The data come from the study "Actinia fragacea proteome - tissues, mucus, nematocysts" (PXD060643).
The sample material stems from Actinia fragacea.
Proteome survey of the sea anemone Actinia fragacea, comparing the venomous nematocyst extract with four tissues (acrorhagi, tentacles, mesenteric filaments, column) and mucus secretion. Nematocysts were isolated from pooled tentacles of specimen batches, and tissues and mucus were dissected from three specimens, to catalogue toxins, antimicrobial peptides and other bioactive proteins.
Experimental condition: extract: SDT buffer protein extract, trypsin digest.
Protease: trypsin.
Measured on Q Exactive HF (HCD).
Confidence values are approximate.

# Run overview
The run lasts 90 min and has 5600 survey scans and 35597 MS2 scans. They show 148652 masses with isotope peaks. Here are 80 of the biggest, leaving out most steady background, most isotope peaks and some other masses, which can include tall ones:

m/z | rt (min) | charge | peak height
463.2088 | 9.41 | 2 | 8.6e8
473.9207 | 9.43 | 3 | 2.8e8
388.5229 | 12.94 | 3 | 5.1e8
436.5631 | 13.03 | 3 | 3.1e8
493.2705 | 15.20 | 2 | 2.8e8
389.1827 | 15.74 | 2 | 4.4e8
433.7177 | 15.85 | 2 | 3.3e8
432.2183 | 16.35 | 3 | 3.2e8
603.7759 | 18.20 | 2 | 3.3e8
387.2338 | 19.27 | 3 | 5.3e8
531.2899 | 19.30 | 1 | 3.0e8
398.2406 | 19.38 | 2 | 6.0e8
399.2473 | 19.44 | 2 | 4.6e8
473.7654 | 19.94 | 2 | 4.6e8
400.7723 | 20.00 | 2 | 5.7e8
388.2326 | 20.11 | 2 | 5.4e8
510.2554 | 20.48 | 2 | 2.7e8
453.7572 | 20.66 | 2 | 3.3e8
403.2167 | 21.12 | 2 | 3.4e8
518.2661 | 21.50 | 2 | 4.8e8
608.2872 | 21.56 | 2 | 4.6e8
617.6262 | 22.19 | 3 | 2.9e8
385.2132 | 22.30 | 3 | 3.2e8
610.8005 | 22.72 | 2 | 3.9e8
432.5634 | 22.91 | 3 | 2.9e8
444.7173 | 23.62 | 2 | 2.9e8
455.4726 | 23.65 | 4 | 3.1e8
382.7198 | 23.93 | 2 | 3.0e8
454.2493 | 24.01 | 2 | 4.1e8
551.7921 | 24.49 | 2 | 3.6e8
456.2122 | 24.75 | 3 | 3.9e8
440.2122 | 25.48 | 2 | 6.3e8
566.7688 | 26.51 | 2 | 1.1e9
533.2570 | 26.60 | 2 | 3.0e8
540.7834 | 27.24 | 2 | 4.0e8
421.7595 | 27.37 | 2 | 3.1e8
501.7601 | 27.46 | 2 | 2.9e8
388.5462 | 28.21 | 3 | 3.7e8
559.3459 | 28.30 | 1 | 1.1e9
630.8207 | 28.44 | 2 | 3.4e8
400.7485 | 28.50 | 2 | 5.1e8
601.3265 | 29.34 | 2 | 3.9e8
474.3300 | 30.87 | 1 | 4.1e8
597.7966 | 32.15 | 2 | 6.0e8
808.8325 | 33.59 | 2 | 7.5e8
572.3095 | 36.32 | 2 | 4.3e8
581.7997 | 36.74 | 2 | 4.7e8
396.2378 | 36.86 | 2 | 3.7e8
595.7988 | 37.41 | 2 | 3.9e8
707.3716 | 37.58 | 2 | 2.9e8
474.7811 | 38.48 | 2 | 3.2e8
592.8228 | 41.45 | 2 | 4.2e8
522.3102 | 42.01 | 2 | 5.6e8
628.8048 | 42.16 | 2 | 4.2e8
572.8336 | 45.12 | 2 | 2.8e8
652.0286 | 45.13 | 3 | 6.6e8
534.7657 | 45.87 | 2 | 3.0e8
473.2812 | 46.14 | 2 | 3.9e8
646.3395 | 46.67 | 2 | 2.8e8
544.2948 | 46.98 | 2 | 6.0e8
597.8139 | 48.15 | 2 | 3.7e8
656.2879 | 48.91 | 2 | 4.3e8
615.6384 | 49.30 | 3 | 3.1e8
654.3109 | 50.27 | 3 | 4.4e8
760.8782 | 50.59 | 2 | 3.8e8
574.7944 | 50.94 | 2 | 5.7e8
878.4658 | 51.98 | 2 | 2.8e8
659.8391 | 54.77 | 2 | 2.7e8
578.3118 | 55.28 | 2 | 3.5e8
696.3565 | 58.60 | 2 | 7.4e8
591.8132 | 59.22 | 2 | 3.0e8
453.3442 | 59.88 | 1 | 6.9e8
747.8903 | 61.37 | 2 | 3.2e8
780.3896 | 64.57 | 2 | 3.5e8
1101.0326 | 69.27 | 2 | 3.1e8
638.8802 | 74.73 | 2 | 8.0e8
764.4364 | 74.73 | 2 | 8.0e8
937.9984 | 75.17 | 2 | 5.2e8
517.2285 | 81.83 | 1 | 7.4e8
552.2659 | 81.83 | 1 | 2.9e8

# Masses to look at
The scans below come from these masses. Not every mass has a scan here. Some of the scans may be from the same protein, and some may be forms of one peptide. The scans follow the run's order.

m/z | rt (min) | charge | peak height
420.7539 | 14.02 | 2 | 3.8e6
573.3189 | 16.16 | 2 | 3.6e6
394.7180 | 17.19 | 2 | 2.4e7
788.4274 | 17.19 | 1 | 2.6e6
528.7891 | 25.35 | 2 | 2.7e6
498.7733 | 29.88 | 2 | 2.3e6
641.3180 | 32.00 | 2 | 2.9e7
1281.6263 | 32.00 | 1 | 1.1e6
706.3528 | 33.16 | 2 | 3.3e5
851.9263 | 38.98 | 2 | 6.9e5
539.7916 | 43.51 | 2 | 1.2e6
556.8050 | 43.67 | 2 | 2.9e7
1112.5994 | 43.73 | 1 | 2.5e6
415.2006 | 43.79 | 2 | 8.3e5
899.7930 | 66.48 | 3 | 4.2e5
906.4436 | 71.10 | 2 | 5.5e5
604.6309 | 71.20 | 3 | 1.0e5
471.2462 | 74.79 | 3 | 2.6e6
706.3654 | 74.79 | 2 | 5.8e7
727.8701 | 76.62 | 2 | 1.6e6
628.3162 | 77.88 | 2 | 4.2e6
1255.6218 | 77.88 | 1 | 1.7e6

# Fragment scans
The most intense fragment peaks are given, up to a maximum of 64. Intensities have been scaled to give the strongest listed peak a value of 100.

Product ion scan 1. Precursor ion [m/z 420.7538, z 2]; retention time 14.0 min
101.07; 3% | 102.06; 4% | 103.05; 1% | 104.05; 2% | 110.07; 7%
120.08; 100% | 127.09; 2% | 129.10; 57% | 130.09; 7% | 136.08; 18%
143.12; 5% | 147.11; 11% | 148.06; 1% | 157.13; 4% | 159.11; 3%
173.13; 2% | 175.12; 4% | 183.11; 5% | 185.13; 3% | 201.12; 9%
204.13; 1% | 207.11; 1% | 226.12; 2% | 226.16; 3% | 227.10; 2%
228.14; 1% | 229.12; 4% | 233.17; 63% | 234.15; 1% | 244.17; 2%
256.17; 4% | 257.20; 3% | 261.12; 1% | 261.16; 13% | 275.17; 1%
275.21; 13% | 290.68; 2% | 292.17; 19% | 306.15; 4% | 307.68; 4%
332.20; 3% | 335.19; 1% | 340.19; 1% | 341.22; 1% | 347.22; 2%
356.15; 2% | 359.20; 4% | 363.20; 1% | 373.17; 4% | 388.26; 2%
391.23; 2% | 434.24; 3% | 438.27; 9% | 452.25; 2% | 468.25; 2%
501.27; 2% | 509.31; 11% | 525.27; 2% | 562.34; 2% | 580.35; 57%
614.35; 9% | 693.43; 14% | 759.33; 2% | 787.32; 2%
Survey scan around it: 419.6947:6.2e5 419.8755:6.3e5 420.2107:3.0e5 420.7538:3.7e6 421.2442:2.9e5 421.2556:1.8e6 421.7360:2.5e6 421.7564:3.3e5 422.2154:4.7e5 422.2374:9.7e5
Ion assignments: 120.08 = F immonium; 129.10 = y1-H2O; 130.09 = y1-NH3; 136.08 = Y immonium; 147.11 = y1; 157.13 = LA-CO internal; 185.13 = LA internal; 233.17 = a2; 256.17 = LAA internal; 257.20 = y2-H2O; 261.16 = b2; 275.21 = y2; 290.68 = y5(2+); 292.17 = YK internal; 306.15 = AAY internal; 332.20 = b3; 347.22 = y6(2+); 363.20 = AYK internal; 434.24 = AAYK internal; 438.27 = y3; 509.31 = y4; 580.35 = y5; 693.43 = y6
Candidates, best first: {"FLAAYKK": 0.99}
Protein: Endothelin-converting enzyme 1-like (LOC116294768, A0A6P8HST7, Actinia tenebrosa)

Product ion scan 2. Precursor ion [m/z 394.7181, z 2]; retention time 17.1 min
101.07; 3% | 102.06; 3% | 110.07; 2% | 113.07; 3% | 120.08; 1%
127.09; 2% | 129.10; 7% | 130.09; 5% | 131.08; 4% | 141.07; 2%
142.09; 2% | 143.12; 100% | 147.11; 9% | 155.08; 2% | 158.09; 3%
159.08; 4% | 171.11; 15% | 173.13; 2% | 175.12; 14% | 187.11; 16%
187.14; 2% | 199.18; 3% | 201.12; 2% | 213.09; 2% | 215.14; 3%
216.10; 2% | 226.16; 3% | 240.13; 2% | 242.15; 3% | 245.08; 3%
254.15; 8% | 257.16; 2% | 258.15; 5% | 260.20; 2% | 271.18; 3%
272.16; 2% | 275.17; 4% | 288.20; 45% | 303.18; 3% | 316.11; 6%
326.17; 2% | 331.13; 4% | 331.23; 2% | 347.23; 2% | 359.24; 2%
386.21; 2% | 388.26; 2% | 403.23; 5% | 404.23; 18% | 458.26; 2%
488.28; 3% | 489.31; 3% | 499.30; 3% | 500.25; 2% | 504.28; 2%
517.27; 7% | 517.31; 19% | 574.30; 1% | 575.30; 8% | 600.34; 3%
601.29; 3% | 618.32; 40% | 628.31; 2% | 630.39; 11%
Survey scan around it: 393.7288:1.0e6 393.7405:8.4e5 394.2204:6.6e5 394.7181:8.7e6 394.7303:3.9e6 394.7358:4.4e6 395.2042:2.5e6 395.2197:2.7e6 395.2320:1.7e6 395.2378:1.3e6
Ion assignments: 143.12 = a2; 158.09 = y1-NH3; 171.11 = b2; 175.12 = y1; 187.14 = IT-CO internal; 215.14 = IT internal; 216.10 = TN internal; 254.15 = b3-H2O; 271.18 = y2-NH3; 272.16 = b3; 288.20 = y2; 331.13 = TND internal; 386.21 = b4; 403.23 = y3; 500.25 = y4-NH3; 517.27 = y4; 601.29 = y5-NH3; 618.32 = y5
Candidates, best first: {"GITNDIR": 0.98}
Protein: Endothelin-converting enzyme 1-like (LOC116294768, A0A6P8HST7, Actinia tenebrosa)

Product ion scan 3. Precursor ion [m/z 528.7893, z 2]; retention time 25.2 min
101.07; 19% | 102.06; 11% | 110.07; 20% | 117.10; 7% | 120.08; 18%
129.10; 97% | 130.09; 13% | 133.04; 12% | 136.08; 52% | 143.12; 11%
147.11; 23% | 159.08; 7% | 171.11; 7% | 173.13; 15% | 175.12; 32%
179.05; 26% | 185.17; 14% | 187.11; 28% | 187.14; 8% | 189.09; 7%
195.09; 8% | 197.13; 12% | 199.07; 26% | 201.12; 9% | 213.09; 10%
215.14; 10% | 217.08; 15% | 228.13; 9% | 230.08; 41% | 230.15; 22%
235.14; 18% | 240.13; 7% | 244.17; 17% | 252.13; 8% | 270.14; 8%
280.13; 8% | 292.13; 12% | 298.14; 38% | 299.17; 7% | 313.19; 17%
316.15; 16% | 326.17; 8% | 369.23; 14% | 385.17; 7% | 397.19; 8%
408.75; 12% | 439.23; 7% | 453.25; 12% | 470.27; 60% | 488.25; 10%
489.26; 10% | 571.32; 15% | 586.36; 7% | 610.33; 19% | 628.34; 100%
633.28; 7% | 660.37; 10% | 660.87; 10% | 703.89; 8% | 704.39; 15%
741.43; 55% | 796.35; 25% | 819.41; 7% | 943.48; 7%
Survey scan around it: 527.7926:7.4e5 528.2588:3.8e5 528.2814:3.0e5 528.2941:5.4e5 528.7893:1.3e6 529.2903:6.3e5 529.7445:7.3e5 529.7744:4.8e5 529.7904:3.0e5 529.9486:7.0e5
Ion assignments: 102.06 = a1; 175.12 = y1; 189.09 = a2; 199.07 = b2-H2O; 217.08 = b2; 298.14 = b3-H2O; 316.15 = b3; 453.25 = y4-NH3; 470.27 = y4; 571.32 = y5; 610.33 = y6-H2O; 628.34 = y6; 741.43 = y7
Candidates, best first: {"ESVLGTPPTR": 0.99}
Protein: BTB/POZ domain-containing protein KCTD21-like (LOC116300765, A0A6P8IFM8, Actinia tenebrosa)

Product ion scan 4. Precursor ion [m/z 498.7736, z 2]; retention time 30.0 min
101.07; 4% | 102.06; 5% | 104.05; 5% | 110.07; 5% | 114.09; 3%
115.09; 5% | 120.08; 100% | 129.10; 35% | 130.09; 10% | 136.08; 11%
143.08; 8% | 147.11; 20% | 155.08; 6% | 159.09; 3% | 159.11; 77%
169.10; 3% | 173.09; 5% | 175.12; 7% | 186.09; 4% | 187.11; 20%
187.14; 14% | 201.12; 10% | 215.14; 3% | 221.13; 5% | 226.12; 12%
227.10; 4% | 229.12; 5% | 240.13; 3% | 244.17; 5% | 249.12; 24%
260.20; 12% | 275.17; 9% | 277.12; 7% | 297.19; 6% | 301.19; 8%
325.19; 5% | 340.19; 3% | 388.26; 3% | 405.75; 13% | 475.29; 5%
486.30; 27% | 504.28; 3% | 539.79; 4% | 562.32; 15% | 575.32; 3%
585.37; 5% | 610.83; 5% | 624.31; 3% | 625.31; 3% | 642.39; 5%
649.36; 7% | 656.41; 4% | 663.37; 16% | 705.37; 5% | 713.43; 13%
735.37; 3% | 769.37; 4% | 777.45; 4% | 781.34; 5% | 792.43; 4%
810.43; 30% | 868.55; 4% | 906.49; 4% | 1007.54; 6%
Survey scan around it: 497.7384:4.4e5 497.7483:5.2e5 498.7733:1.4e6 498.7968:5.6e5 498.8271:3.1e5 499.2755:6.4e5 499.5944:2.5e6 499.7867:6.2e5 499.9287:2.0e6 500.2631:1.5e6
Ion assignments: 120.08 = F immonium; 129.10 = y1-H2O; 130.09 = y1-NH3; 147.11 = y1; 159.11 = a2; 169.10 = b2-H2O; 187.11 = b2; 201.12 = y2-NH3; 221.13 = FT-CO internal; 249.12 = FT internal; 275.17 = y3; 388.26 = y4; 475.29 = y5; 562.32 = y6; 663.37 = y7; 792.43 = y8-H2O; 810.43 = y8
Candidates, best first: {"SVFTSSIGAK": 0.99}
Protein: Nicastrin (LOC116299907, A0A6P8I7D1, Actinia tenebrosa)
Probably mixed in: FEAAATEKYPELK (3+), giving 260.20 = y2; 277.12 = b2; 649.36 = y5; 777.45 = y6; 906.49 = y7; 1007.54 = y8

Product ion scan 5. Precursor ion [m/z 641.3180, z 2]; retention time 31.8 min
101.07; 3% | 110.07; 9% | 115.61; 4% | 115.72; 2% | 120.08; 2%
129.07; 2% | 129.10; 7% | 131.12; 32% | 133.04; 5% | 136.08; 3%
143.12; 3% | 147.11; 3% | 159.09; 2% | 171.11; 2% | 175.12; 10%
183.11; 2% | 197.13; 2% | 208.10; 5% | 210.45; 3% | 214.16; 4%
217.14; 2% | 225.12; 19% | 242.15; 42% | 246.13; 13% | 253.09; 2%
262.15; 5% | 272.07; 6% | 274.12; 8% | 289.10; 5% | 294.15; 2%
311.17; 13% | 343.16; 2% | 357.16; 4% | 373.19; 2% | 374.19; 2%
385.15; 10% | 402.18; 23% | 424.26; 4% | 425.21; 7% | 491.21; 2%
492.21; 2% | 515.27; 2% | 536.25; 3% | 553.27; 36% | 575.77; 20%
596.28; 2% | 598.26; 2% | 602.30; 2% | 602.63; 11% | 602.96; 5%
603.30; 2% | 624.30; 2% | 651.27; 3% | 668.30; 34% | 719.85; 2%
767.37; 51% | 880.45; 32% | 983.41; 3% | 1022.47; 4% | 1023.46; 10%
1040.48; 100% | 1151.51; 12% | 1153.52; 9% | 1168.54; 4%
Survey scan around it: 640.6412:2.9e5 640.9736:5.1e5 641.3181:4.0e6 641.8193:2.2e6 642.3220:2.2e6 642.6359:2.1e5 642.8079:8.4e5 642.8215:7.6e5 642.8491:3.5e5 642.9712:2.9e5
Ion assignments: 101.07 = Q immonium; 133.04 = C(cam) immonium; 136.08 = Y immonium; 175.12 = y1; 214.16 = a2; 225.12 = b2-NH3; 242.15 = b2; 246.13 = C(cam)I-CO internal; 262.15 = y2; 274.12 = C(cam)I internal; 289.10 = QC(cam) internal; 343.16 = VDQ internal; 373.19 = C(cam)IV internal; 374.19 = a3; 385.15 = b3-NH3; 402.18 = b3; 425.21 = y3; 515.27 = b4; 536.25 = y4-NH3; 553.27 = y4; 575.77 = y9-H2O(2+); 651.27 = y5-NH3; 668.30 = y5; 767.37 = y6; 880.45 = y7; 1022.47 = y8-H2O; 1023.46 = y8-NH3; 1040.48 = y8; 1151.51 = y9-NH3; 1168.54 = y9
Candidates, best first: {"IQC(cam)IVDQYSR": 0.99}
Protein: Endothelin-converting enzyme 1-like (LOC116294768, A0A6P8HST7, Actinia tenebrosa)

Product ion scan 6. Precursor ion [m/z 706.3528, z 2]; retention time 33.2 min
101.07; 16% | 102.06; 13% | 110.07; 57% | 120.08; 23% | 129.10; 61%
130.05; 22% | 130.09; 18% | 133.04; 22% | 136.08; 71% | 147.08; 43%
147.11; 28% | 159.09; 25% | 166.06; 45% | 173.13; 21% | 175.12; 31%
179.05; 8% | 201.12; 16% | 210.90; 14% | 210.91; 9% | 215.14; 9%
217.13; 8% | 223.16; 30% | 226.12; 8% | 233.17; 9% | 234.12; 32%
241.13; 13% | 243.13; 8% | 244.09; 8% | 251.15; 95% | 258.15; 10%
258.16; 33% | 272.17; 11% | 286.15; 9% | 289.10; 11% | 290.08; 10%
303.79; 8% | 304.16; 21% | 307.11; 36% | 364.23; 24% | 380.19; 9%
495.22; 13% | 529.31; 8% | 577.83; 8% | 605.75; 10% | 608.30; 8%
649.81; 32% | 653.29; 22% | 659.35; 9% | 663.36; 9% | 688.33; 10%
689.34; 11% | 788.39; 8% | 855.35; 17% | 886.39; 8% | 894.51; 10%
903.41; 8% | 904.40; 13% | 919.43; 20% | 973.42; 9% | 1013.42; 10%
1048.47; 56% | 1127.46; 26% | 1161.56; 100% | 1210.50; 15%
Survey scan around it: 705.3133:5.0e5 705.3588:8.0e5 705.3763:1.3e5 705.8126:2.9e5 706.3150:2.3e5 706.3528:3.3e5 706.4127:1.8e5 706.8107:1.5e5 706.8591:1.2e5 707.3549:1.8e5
Ion assignments: 101.07 = Q immonium; 102.06 = E immonium; 110.07 = H immonium; 175.12 = y1; 223.16 = a2; 251.15 = b2; 286.15 = y2-H2O; 304.16 = y2; 364.23 = b3; 380.19 = HLE internal; 649.81 = y10(2+); 659.35 = y5; 788.39 = y6; 919.43 = y7; 1048.47 = y8; 1161.56 = y9
Candidates, best first: {"IHLEMEQINER": 0.99}
Protein: Deoxyuridine 5'-triphosphate nucleotidohydrolase (LOC116296262, A0A6P8HUM0, Actinia tenebrosa)

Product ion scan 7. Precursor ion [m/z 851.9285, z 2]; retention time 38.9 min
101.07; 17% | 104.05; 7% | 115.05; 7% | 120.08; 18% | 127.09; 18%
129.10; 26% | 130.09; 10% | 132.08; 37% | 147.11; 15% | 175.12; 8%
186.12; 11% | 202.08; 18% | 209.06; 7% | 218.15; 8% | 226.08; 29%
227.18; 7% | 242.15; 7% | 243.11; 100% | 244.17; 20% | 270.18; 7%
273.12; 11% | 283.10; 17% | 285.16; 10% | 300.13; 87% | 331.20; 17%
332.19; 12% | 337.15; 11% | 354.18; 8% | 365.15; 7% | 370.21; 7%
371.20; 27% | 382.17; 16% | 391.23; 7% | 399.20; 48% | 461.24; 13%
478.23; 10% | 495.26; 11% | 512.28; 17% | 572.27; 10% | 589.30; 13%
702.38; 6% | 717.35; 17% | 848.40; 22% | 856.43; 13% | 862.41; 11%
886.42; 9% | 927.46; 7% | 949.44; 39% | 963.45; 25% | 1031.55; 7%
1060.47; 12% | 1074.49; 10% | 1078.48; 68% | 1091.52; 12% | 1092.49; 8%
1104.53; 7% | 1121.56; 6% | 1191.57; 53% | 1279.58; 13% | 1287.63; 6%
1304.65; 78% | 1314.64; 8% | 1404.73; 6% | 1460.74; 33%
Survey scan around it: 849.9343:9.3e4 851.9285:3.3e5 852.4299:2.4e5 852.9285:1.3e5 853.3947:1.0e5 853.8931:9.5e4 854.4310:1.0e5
Ion assignments: 101.07 = Q immonium; 104.05 = M immonium; 129.10 = y1-H2O; 130.09 = y1-NH3; 147.11 = y1; 218.15 = y2; 226.08 = b2-NH3; 227.18 = LI internal; 243.11 = b2; 270.18 = GVL internal; 283.10 = b3-NH3; 285.16 = QGV internal; 300.13 = b3; 332.19 = y3; 371.20 = a4; 382.17 = b4-NH3; 399.20 = b4; 461.24 = y4; 495.26 = b5-NH3; 512.28 = b5; 572.27 = y5-NH3; 589.30 = y5; 717.35 = y6; 848.40 = y7; 949.44 = y8; 1060.47 = y9-H2O; 1078.48 = y9; 1191.57 = y10; 1287.63 = y11-NH3; 1304.65 = y11; 1460.74 = y13
Candidates, best first: {"NQGVLIETMQQENAK": 0.99}
Protein: Deoxyuridine 5'-triphosphate nucleotidohydrolase (LOC116296262, A0A6P8HUM0, Actinia tenebrosa)

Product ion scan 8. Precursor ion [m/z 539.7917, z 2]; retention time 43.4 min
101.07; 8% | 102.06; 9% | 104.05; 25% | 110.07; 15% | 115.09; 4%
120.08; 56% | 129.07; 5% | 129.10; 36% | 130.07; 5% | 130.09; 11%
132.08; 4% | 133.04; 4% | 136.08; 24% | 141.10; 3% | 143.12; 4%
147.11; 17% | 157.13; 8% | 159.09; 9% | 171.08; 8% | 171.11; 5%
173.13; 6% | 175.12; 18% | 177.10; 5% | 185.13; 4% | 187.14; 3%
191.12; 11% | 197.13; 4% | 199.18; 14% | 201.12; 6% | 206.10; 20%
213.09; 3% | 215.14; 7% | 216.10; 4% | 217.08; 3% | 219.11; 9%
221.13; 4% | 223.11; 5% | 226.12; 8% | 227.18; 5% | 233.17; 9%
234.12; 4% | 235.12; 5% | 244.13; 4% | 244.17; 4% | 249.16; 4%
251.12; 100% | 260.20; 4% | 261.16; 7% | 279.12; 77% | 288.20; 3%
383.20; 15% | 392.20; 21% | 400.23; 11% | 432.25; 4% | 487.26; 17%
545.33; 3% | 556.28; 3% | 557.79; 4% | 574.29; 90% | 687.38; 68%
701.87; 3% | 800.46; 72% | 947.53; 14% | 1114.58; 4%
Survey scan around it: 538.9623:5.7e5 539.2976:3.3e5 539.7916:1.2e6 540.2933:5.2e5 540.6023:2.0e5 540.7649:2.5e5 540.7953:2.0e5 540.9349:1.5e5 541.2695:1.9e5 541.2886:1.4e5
Ion assignments: 101.07 = Q immonium; 104.05 = M immonium; 120.08 = F immonium; 173.13 = IS-CO internal; 175.12 = y1; 199.18 = LI-CO internal; 201.12 = IS internal; 226.12 = PQ internal; 227.18 = LI internal; 233.17 = FL-CO internal; 251.12 = a2; 261.16 = FL internal; 279.12 = b2; 383.20 = y3-NH3; 392.20 = b3; 400.23 = y3; 487.26 = y4; 556.28 = y5-H2O; 574.29 = y5; 687.38 = y6; 800.46 = y7; 947.53 = y8
Candidates, best first: {"MFLISSPQR": 0.99}
Protein: Nicastrin (LOC116299907, A0A6P8I7D1, Actinia tenebrosa)

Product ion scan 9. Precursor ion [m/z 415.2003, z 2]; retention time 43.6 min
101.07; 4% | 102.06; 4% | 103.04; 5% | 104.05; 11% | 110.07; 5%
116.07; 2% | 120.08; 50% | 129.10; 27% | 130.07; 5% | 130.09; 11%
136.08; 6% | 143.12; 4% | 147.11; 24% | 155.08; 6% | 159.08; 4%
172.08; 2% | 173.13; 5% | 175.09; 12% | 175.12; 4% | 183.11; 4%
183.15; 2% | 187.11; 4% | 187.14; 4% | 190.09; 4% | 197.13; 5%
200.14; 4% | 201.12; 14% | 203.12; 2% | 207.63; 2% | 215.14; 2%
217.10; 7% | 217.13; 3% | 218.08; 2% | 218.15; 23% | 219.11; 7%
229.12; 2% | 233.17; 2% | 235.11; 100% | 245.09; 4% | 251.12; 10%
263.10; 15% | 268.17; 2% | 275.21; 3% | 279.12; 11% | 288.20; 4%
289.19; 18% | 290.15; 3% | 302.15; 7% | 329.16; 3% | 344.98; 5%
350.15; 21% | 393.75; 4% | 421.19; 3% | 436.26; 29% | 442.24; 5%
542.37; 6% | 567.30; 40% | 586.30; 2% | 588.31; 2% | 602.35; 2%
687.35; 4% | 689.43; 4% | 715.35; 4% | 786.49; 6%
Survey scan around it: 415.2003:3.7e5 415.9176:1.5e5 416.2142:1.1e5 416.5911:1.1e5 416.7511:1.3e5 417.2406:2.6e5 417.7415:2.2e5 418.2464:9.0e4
Ion assignments: 104.05 = M immonium; 120.08 = F immonium; 129.10 = y1-H2O; 130.09 = y1-NH3; 147.11 = y1; 200.14 = y2-H2O; 201.12 = y2-NH3; 218.15 = y2; 219.11 = FA internal; 235.11 = a2; 245.09 = b2-H2O; 251.12 = FM-CO internal; 263.10 = b2; 279.12 = FM internal; 289.19 = y3; 290.15 = FAA internal; 350.15 = MFA internal; 421.19 = MFAA internal; 436.26 = y4; 567.30 = y5
Candidates, best first: {"DFMFAAK": 0.99}
Protein: Nicastrin (LOC116299907, A0A6P8I7D1, Actinia tenebrosa)

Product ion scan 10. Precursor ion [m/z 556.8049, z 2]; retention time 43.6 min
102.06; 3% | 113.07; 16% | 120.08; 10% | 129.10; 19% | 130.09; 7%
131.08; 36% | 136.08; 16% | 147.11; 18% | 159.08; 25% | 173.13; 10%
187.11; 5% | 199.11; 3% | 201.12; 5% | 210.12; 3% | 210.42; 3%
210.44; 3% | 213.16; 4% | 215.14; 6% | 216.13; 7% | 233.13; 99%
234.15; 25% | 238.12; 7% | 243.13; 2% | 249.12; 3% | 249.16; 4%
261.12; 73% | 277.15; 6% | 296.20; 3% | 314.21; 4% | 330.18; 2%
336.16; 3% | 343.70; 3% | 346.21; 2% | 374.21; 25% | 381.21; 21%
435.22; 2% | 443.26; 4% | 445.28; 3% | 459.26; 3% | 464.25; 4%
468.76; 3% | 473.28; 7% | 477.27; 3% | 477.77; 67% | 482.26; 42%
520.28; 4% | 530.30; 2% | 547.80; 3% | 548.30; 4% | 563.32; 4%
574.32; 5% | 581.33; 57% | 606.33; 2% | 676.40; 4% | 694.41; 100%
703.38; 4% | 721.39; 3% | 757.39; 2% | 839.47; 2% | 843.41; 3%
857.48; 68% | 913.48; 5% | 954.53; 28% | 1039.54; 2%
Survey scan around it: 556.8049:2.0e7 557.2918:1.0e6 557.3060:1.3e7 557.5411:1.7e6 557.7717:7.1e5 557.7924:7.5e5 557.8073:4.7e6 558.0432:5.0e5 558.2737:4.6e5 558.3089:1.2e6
Ion assignments: 120.08 = F immonium; 129.10 = y1-H2O; 130.09 = y1-NH3; 131.08 = a2; 136.08 = Y immonium; 147.11 = y1; 159.08 = b2; 173.13 = VT-CO internal; 199.11 = TP internal; 201.12 = VT internal; 213.16 = IV internal; 216.13 = y2-H2O; 233.13 = PY-CO internal; 234.15 = y2; 238.12 = b3-H2O; 249.12 = TF internal; 249.16 = YI-CO internal; 261.12 = PY internal; 277.15 = YI internal; 296.20 = IVT-H2O internal; 314.21 = IVT internal; 336.16 = TFS internal; 374.21 = PYI internal; 381.21 = y3; 435.22 = VTFS internal; 464.25 = y4-H2O; 468.76 = y8-H2O(2+); 473.28 = PYIV internal; 477.27 = YIVT internal; 477.77 = y8(2+); 482.26 = y4; 547.80 = precursor-H2O(2+); 548.30 = precursor-H2O(2+) 13C; 563.32 = y5-H2O; 574.32 = PYIVT internal; 581.33 = y5; 676.40 = y6-H2O; 694.41 = y6; 721.39 = PYIVTF internal; 839.47 = y7-H2O; 857.48 = y7; 954.53 = y8
Candidates, best first: {"GTPYIVTFSK": 0.99}
Protein: Endothelin-converting enzyme 1-like (LOC116294768, A0A6P8HST7, Actinia tenebrosa)

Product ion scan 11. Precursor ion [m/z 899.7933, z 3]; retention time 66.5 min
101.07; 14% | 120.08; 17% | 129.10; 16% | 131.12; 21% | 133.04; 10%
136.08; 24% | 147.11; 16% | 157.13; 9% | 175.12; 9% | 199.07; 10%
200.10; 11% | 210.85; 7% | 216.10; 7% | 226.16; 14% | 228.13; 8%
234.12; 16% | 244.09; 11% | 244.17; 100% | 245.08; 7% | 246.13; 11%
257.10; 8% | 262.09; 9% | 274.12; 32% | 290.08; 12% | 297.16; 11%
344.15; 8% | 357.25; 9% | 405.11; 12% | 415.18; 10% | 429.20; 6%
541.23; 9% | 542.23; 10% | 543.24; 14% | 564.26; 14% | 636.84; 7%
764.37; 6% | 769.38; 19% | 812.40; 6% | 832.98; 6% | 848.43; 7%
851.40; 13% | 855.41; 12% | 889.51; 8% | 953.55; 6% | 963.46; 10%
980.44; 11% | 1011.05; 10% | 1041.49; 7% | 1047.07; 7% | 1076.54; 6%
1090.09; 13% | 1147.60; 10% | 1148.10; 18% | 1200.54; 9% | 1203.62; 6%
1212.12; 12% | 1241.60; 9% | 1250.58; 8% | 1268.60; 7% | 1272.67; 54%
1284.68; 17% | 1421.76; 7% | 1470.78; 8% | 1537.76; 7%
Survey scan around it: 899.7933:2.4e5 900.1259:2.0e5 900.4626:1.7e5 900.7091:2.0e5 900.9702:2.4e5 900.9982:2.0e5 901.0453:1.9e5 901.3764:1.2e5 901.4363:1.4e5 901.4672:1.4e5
Ion assignments: 101.07 = Q immonium; 129.10 = y1-H2O; 133.04 = C(cam) immonium; 147.11 = y1; 226.16 = y2-H2O; 244.17 = y2; 246.13 = a2; 274.12 = b2; 357.25 = y3; 405.11 = C(cam)ED internal; 832.98 = y15(2+); 889.51 = y16(2+); 953.55 = y17(2+); 1011.05 = y18(2+); 1090.09 = y20(2+); 1147.60 = y21(2+); 1148.10 = y21(2+) 13C; 1203.62 = y22-NH3(2+); 1212.12 = y22(2+)
Candidates, best first: {"IC(cam)EDSADQLDSDALNRPLNVLIPK picked at isotope +1": 0.90}
Protein: Transportin-1-like (LOC116300679, A0A6P8IFD4, Actinia tenebrosa)

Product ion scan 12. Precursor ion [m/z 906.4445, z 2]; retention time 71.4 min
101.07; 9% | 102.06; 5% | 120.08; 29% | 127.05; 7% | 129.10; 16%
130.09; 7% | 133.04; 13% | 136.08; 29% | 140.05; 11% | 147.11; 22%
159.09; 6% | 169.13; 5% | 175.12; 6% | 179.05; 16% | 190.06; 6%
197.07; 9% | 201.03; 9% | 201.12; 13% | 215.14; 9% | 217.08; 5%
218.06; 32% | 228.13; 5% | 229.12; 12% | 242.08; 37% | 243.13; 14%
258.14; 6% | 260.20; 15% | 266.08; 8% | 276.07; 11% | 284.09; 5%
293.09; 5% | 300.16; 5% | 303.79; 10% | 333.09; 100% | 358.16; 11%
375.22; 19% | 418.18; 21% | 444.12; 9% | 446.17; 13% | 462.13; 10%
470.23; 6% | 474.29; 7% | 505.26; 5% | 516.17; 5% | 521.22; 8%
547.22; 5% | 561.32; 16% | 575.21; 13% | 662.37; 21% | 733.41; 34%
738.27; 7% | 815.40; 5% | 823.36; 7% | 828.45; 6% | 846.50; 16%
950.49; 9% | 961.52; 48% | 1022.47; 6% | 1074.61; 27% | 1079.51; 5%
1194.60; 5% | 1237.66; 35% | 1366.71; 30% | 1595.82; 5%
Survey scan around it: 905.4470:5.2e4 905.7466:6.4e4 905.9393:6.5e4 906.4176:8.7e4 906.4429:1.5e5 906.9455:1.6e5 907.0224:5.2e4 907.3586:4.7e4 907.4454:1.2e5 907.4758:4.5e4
Ion assignments: 102.06 = E immonium; 129.10 = y1-H2O; 130.09 = y1-NH3; 133.04 = C(cam) immonium; 136.08 = Y immonium; 147.11 = y1; 190.06 = a2; 201.12 = DI-CO internal; 215.14 = IE-CO internal; 218.06 = b2; 229.12 = DI internal; 243.13 = IE internal; 260.20 = y2; 276.07 = C(cam)D internal; 300.16 = DIA internal; 333.09 = b3; 358.16 = DIE internal; 375.22 = y3; 418.18 = a4; 446.17 = b4; 474.29 = y4; 505.26 = YIDI internal; 521.22 = DIEY internal; 547.22 = a5; 561.32 = y5; 575.21 = b5; 662.37 = y6; 733.41 = y7; 738.27 = b6; 846.50 = y8; 961.52 = y9; 1074.61 = y10; 1237.66 = y11; 1366.71 = y12
Candidates, best first: {"GC(cam)DIEYIDIATSVDLK": 0.99}
Protein: SH3 domain-binding glutamic acid-rich-like protein 3 (LOC116303172, A0A6P8IQ09, Actinia tenebrosa)

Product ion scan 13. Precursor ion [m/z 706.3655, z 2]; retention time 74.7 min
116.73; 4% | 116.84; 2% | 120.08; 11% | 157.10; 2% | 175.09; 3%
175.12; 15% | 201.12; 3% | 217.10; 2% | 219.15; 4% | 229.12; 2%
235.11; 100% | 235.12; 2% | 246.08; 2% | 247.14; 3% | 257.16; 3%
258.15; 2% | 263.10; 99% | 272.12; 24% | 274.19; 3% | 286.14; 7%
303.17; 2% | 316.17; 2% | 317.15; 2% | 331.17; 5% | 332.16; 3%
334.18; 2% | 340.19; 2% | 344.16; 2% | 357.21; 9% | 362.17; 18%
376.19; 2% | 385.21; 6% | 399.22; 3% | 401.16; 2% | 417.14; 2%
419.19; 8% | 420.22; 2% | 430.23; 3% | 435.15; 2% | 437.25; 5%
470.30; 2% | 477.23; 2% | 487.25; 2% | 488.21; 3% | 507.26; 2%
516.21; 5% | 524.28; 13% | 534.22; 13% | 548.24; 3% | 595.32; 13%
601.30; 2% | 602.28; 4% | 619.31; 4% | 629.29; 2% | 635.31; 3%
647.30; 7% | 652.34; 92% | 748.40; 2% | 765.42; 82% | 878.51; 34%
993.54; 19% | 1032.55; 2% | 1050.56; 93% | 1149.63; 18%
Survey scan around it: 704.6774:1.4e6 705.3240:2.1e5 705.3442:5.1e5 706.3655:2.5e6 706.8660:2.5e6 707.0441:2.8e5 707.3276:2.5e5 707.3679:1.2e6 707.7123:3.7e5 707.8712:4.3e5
Ion assignments: 120.08 = F immonium; 157.10 = VG internal; 175.12 = y1; 201.12 = DI-CO internal; 219.15 = FV-CO internal; 229.12 = DI internal; 235.11 = a2; 247.14 = FV internal; 257.16 = y2-NH3; 263.10 = b2; 272.12 = VGD internal; 274.19 = y2; 286.14 = GDI internal; 334.18 = a3; 344.16 = b3-H2O; 362.17 = b3; 385.21 = VGDI internal; 399.22 = GDII internal; 419.19 = b4; 420.22 = y3-NH3; 437.25 = y3; 507.26 = y4-NH3; 516.21 = b5-H2O; 524.28 = y4; 534.22 = b5; 595.32 = y5; 619.31 = a6; 629.29 = b6-H2O; 635.31 = y6-NH3; 647.30 = b6; 652.34 = y6; 748.40 = y7-NH3; 765.42 = y7; 878.51 = y8; 993.54 = y9; 1032.55 = y10-H2O; 1050.56 = y10; 1149.63 = y11
Candidates, best first: {"DFVGDIIGASYVR": 0.99}
Protein: Endothelin-converting enzyme 1-like (LOC116294768, A0A6P8HST7, Actinia tenebrosa)

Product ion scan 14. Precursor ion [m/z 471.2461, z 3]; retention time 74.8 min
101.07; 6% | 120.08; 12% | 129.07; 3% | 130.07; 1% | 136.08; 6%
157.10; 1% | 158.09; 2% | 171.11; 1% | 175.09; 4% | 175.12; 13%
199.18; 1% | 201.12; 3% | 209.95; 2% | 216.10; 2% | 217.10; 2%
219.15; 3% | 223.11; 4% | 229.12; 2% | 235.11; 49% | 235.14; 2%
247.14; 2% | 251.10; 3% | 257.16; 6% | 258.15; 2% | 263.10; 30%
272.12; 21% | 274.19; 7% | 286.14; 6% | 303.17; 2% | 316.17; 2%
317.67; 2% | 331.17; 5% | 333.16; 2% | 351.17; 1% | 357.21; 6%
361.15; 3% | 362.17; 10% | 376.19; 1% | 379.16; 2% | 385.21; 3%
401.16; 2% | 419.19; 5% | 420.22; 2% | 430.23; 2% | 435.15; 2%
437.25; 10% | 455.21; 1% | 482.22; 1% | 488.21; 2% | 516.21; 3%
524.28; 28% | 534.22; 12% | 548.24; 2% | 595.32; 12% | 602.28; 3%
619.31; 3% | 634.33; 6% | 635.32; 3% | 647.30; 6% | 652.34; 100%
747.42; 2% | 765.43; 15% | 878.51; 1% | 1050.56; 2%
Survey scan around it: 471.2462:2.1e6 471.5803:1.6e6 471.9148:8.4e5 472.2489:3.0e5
Same neutral mass as scan 13, at another charge and at about the same time. Shared peaks include that scan's y2, y3, y4, y5, y6, y7, y8 and y10.
Ion assignments: 101.07 = GA-CO internal; 120.08 = F immonium; 129.07 = GA internal; 136.08 = Y immonium; 157.10 = VG internal; 158.09 = y1-NH3; 171.11 = IG internal; 175.12 = y1; 201.12 = DI-CO internal; 216.10 = GAS internal; 219.15 = FV-CO internal; 223.11 = SY-CO internal; 229.12 = DI internal; 235.11 = a2; 247.14 = FV internal; 251.10 = SY internal; 257.16 = y2-NH3; 263.10 = b2; 272.12 = VGD internal; 274.19 = y2; 286.14 = GDI internal; 317.67 = y6-H2O(2+); 362.17 = b3; 379.16 = GASY internal; 385.21 = VGDI internal; 419.19 = b4; 420.22 = y3-NH3; 437.25 = y3; 516.21 = b5-H2O; 524.28 = y4; 534.22 = b5; 595.32 = y5; 619.31 = a6; 634.33 = y6-H2O; 635.32 = y6-NH3; 647.30 = b6; 652.34 = y6; 747.42 = y7-H2O; 765.43 = y7; 878.51 = y8; 1050.56 = y10
Candidates, best first: {"DFVGDIIGASYVR": 0.99}
Protein: Endothelin-converting enzyme 1-like (LOC116294768, A0A6P8HST7, Actinia tenebrosa)

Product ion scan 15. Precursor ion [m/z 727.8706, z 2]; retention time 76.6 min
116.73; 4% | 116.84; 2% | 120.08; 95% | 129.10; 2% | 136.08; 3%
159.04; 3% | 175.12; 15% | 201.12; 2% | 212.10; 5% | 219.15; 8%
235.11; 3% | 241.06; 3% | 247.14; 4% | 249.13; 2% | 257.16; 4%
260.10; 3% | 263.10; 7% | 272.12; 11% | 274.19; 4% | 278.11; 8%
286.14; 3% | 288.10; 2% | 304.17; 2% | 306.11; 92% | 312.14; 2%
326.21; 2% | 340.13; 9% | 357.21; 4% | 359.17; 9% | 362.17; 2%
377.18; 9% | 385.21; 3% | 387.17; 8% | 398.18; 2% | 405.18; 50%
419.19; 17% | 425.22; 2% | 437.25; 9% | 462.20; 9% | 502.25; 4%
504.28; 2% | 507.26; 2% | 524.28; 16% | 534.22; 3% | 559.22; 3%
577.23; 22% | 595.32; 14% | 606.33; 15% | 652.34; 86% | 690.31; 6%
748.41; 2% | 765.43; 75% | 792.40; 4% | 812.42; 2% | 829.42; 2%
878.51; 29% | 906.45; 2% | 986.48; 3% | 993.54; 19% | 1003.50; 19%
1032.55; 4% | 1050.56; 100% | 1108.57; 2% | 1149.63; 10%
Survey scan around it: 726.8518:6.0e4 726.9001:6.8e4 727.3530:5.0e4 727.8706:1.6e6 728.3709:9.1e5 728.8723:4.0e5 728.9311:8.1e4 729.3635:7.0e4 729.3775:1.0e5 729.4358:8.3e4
Against scan 14, this peptide measures about 43.01 Da heavier. Recurring here: scan 14's y2, y3, y4, y5, y6, y7, y8 and y10. Moved by the same mass: scan 14's b2 to 306.11, b3 to 405.18, b4 to 462.20, b5 to 577.23, b6 to 690.31.
Ion assignments: 120.08 = F immonium; 136.08 = Y immonium; 159.04 = b1; 175.12 = y1; 219.15 = FV-CO internal; 247.14 = FV internal; 257.16 = y2-NH3; 272.12 = VGD internal; 274.19 = y2; 278.11 = a2; 286.14 = GDI internal; 288.10 = b2-H2O; 304.17 = FVG internal; 306.11 = b2; 377.18 = a3; 385.21 = VGDI internal; 387.17 = b3-H2O; 405.18 = b3; 419.19 = FVGD internal; 437.25 = y3; 462.20 = b4; 507.26 = y4-NH3; 524.28 = y4; 559.22 = b5-H2O; 577.23 = b5; 595.32 = y5; 652.34 = y6; 690.31 = b6; 748.41 = y7-NH3; 765.43 = y7; 878.51 = y8; 993.54 = y9; 1032.55 = y10-H2O; 1050.56 = y10; 1149.63 = y11
Candidates, best first: {"(carb)-DFVGDIIGASYVR": 0.85, "another sequence or form": 0.15}
Protein: Endothelin-converting enzyme 1-like (LOC116294768, A0A6P8HST7, Actinia tenebrosa)

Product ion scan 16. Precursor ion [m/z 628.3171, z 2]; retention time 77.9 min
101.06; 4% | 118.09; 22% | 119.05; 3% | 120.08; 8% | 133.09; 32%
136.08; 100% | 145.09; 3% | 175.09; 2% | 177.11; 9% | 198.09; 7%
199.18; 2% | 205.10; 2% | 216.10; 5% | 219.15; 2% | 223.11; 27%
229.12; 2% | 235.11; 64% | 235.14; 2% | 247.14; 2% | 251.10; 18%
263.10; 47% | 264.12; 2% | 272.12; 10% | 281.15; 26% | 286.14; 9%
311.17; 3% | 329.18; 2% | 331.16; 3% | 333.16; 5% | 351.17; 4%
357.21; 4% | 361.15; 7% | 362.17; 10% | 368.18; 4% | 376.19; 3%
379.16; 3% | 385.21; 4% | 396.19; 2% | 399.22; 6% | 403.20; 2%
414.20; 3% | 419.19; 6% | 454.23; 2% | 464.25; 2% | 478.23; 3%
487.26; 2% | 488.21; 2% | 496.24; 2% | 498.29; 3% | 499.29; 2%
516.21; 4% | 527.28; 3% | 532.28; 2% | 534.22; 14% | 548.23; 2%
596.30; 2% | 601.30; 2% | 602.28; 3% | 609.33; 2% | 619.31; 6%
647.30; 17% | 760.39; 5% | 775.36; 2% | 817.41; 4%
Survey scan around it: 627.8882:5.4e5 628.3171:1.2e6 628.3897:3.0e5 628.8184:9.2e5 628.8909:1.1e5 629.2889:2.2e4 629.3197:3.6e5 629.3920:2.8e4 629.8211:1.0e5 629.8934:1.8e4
Against scan 13, the neutral mass is about 156.10 Da lighter. Recurring here: scan 13's b2, b3, b4, b5 and b6. Moved by the same mass: scan 13's y2 to 118.09 (y1 here), y3 to 281.15 (y2 here), y4 to 368.18 (y3 here), y6 to 496.24 (y5 here), y7 to 609.33 (y6 here).
Ion assignments: 118.09 = y1; 120.08 = F immonium; 136.08 = Y immonium; 198.09 = GAS-H2O internal; 216.10 = GAS internal; 219.15 = FV-CO internal; 223.11 = SY-CO internal; 229.12 = DI internal; 235.11 = a2; 247.14 = FV internal; 251.10 = SY internal; 263.10 = b2; 272.12 = VGD internal; 281.15 = y2; 286.14 = GDI internal; 329.18 = IGAS internal; 362.17 = b3; 368.18 = y3; 379.16 = GASY internal; 385.21 = VGDI internal; 399.22 = GDII internal; 419.19 = b4; 478.23 = y5-H2O; 496.24 = y5; 516.21 = b5-H2O; 534.22 = b5; 609.33 = y6; 619.31 = precursor-H2O(2+); 647.30 = b6; 760.39 = b7; 817.41 = b8
Candidates, best first: {"DFVGDIIGASYV": 0.99}
Protein: Endothelin-converting enzyme 1-like (LOC116294768, A0A6P8HST7, Actinia tenebrosa)

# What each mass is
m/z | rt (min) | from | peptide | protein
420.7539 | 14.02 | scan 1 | FLAAYKK | Endothelin-converting enzyme 1-like (A0A6P8HST7)
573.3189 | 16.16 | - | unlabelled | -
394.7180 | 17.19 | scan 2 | GITNDIR | Endothelin-converting enzyme 1-like (A0A6P8HST7)
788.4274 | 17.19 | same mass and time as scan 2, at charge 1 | GITNDIR | Endothelin-converting enzyme 1-like (A0A6P8HST7)
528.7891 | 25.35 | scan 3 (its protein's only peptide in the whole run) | ESVLGTPPTR | BTB/POZ domain-containing protein KCTD21-like (A0A6P8IFM8) (rests on one peptide)
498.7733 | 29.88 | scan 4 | SVFTSSIGAK | Nicastrin (A0A6P8I7D1)
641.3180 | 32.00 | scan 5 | IQC(cam)IVDQYSR | Endothelin-converting enzyme 1-like (A0A6P8HST7)
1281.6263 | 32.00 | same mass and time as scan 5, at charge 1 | IQC(cam)IVDQYSR | Endothelin-converting enzyme 1-like (A0A6P8HST7)
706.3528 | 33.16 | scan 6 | IHLEMEQINER | Deoxyuridine 5'-triphosphate nucleotidohydrolase (A0A6P8HUM0)
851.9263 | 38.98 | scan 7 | NQGVLIETMQQENAK | Deoxyuridine 5'-triphosphate nucleotidohydrolase (A0A6P8HUM0)
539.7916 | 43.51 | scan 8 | MFLISSPQR | Nicastrin (A0A6P8I7D1)
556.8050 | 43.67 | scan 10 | GTPYIVTFSK | Endothelin-converting enzyme 1-like (A0A6P8HST7)
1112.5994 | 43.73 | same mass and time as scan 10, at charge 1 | GTPYIVTFSK | Endothelin-converting enzyme 1-like (A0A6P8HST7)
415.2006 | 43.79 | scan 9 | DFMFAAK | Nicastrin (A0A6P8I7D1)
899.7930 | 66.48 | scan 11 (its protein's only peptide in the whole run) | IC(cam)EDSADQLDSDALNRPLNVLIPK picked at isotope +1 | Transportin-1-like (A0A6P8IFD4) (rests on one peptide)
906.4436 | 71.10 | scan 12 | GC(cam)DIEYIDIATSVDLK | SH3 domain-binding glutamic acid-rich-like protein 3 (A0A6P8IQ09)
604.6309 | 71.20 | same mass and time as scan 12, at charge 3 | GC(cam)DIEYIDIATSVDLK | SH3 domain-binding glutamic acid-rich-like protein 3 (A0A6P8IQ09)
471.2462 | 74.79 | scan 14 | DFVGDIIGASYVR | Endothelin-converting enzyme 1-like (A0A6P8HST7)
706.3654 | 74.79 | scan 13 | DFVGDIIGASYVR | Endothelin-converting enzyme 1-like (A0A6P8HST7)
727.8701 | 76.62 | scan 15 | (carb)-DFVGDIIGASYVR | Endothelin-converting enzyme 1-like (A0A6P8HST7)
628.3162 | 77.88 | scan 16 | DFVGDIIGASYV | Endothelin-converting enzyme 1-like (A0A6P8HST7)
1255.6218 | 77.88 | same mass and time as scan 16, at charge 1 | DFVGDIIGASYV | Endothelin-converting enzyme 1-like (A0A6P8HST7)

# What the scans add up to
- Scans 1, 2, 5, 10, 13, 14, 15 and 16: 6 peptides of Endothelin-converting enzyme 1-like (LOC116294768, A0A6P8HST7, Actinia tenebrosa). These scans cover residues 95-104, 234-240, 395-407, 422-428 and 604-613 of its 736 residues.
- Scans 4, 8 and 9: 3 peptides of Nicastrin (LOC116299907, A0A6P8I7D1, Actinia tenebrosa). These scans cover residues 163-169, 493-502 and 605-613 of its 656 residues.
- Scans 6 and 7: 2 peptides of Deoxyuridine 5'-triphosphate nucleotidohydrolase (LOC116296262, A0A6P8HUM0, Actinia tenebrosa). These scans cover residues 70-84 and 111-121 of its 317 residues.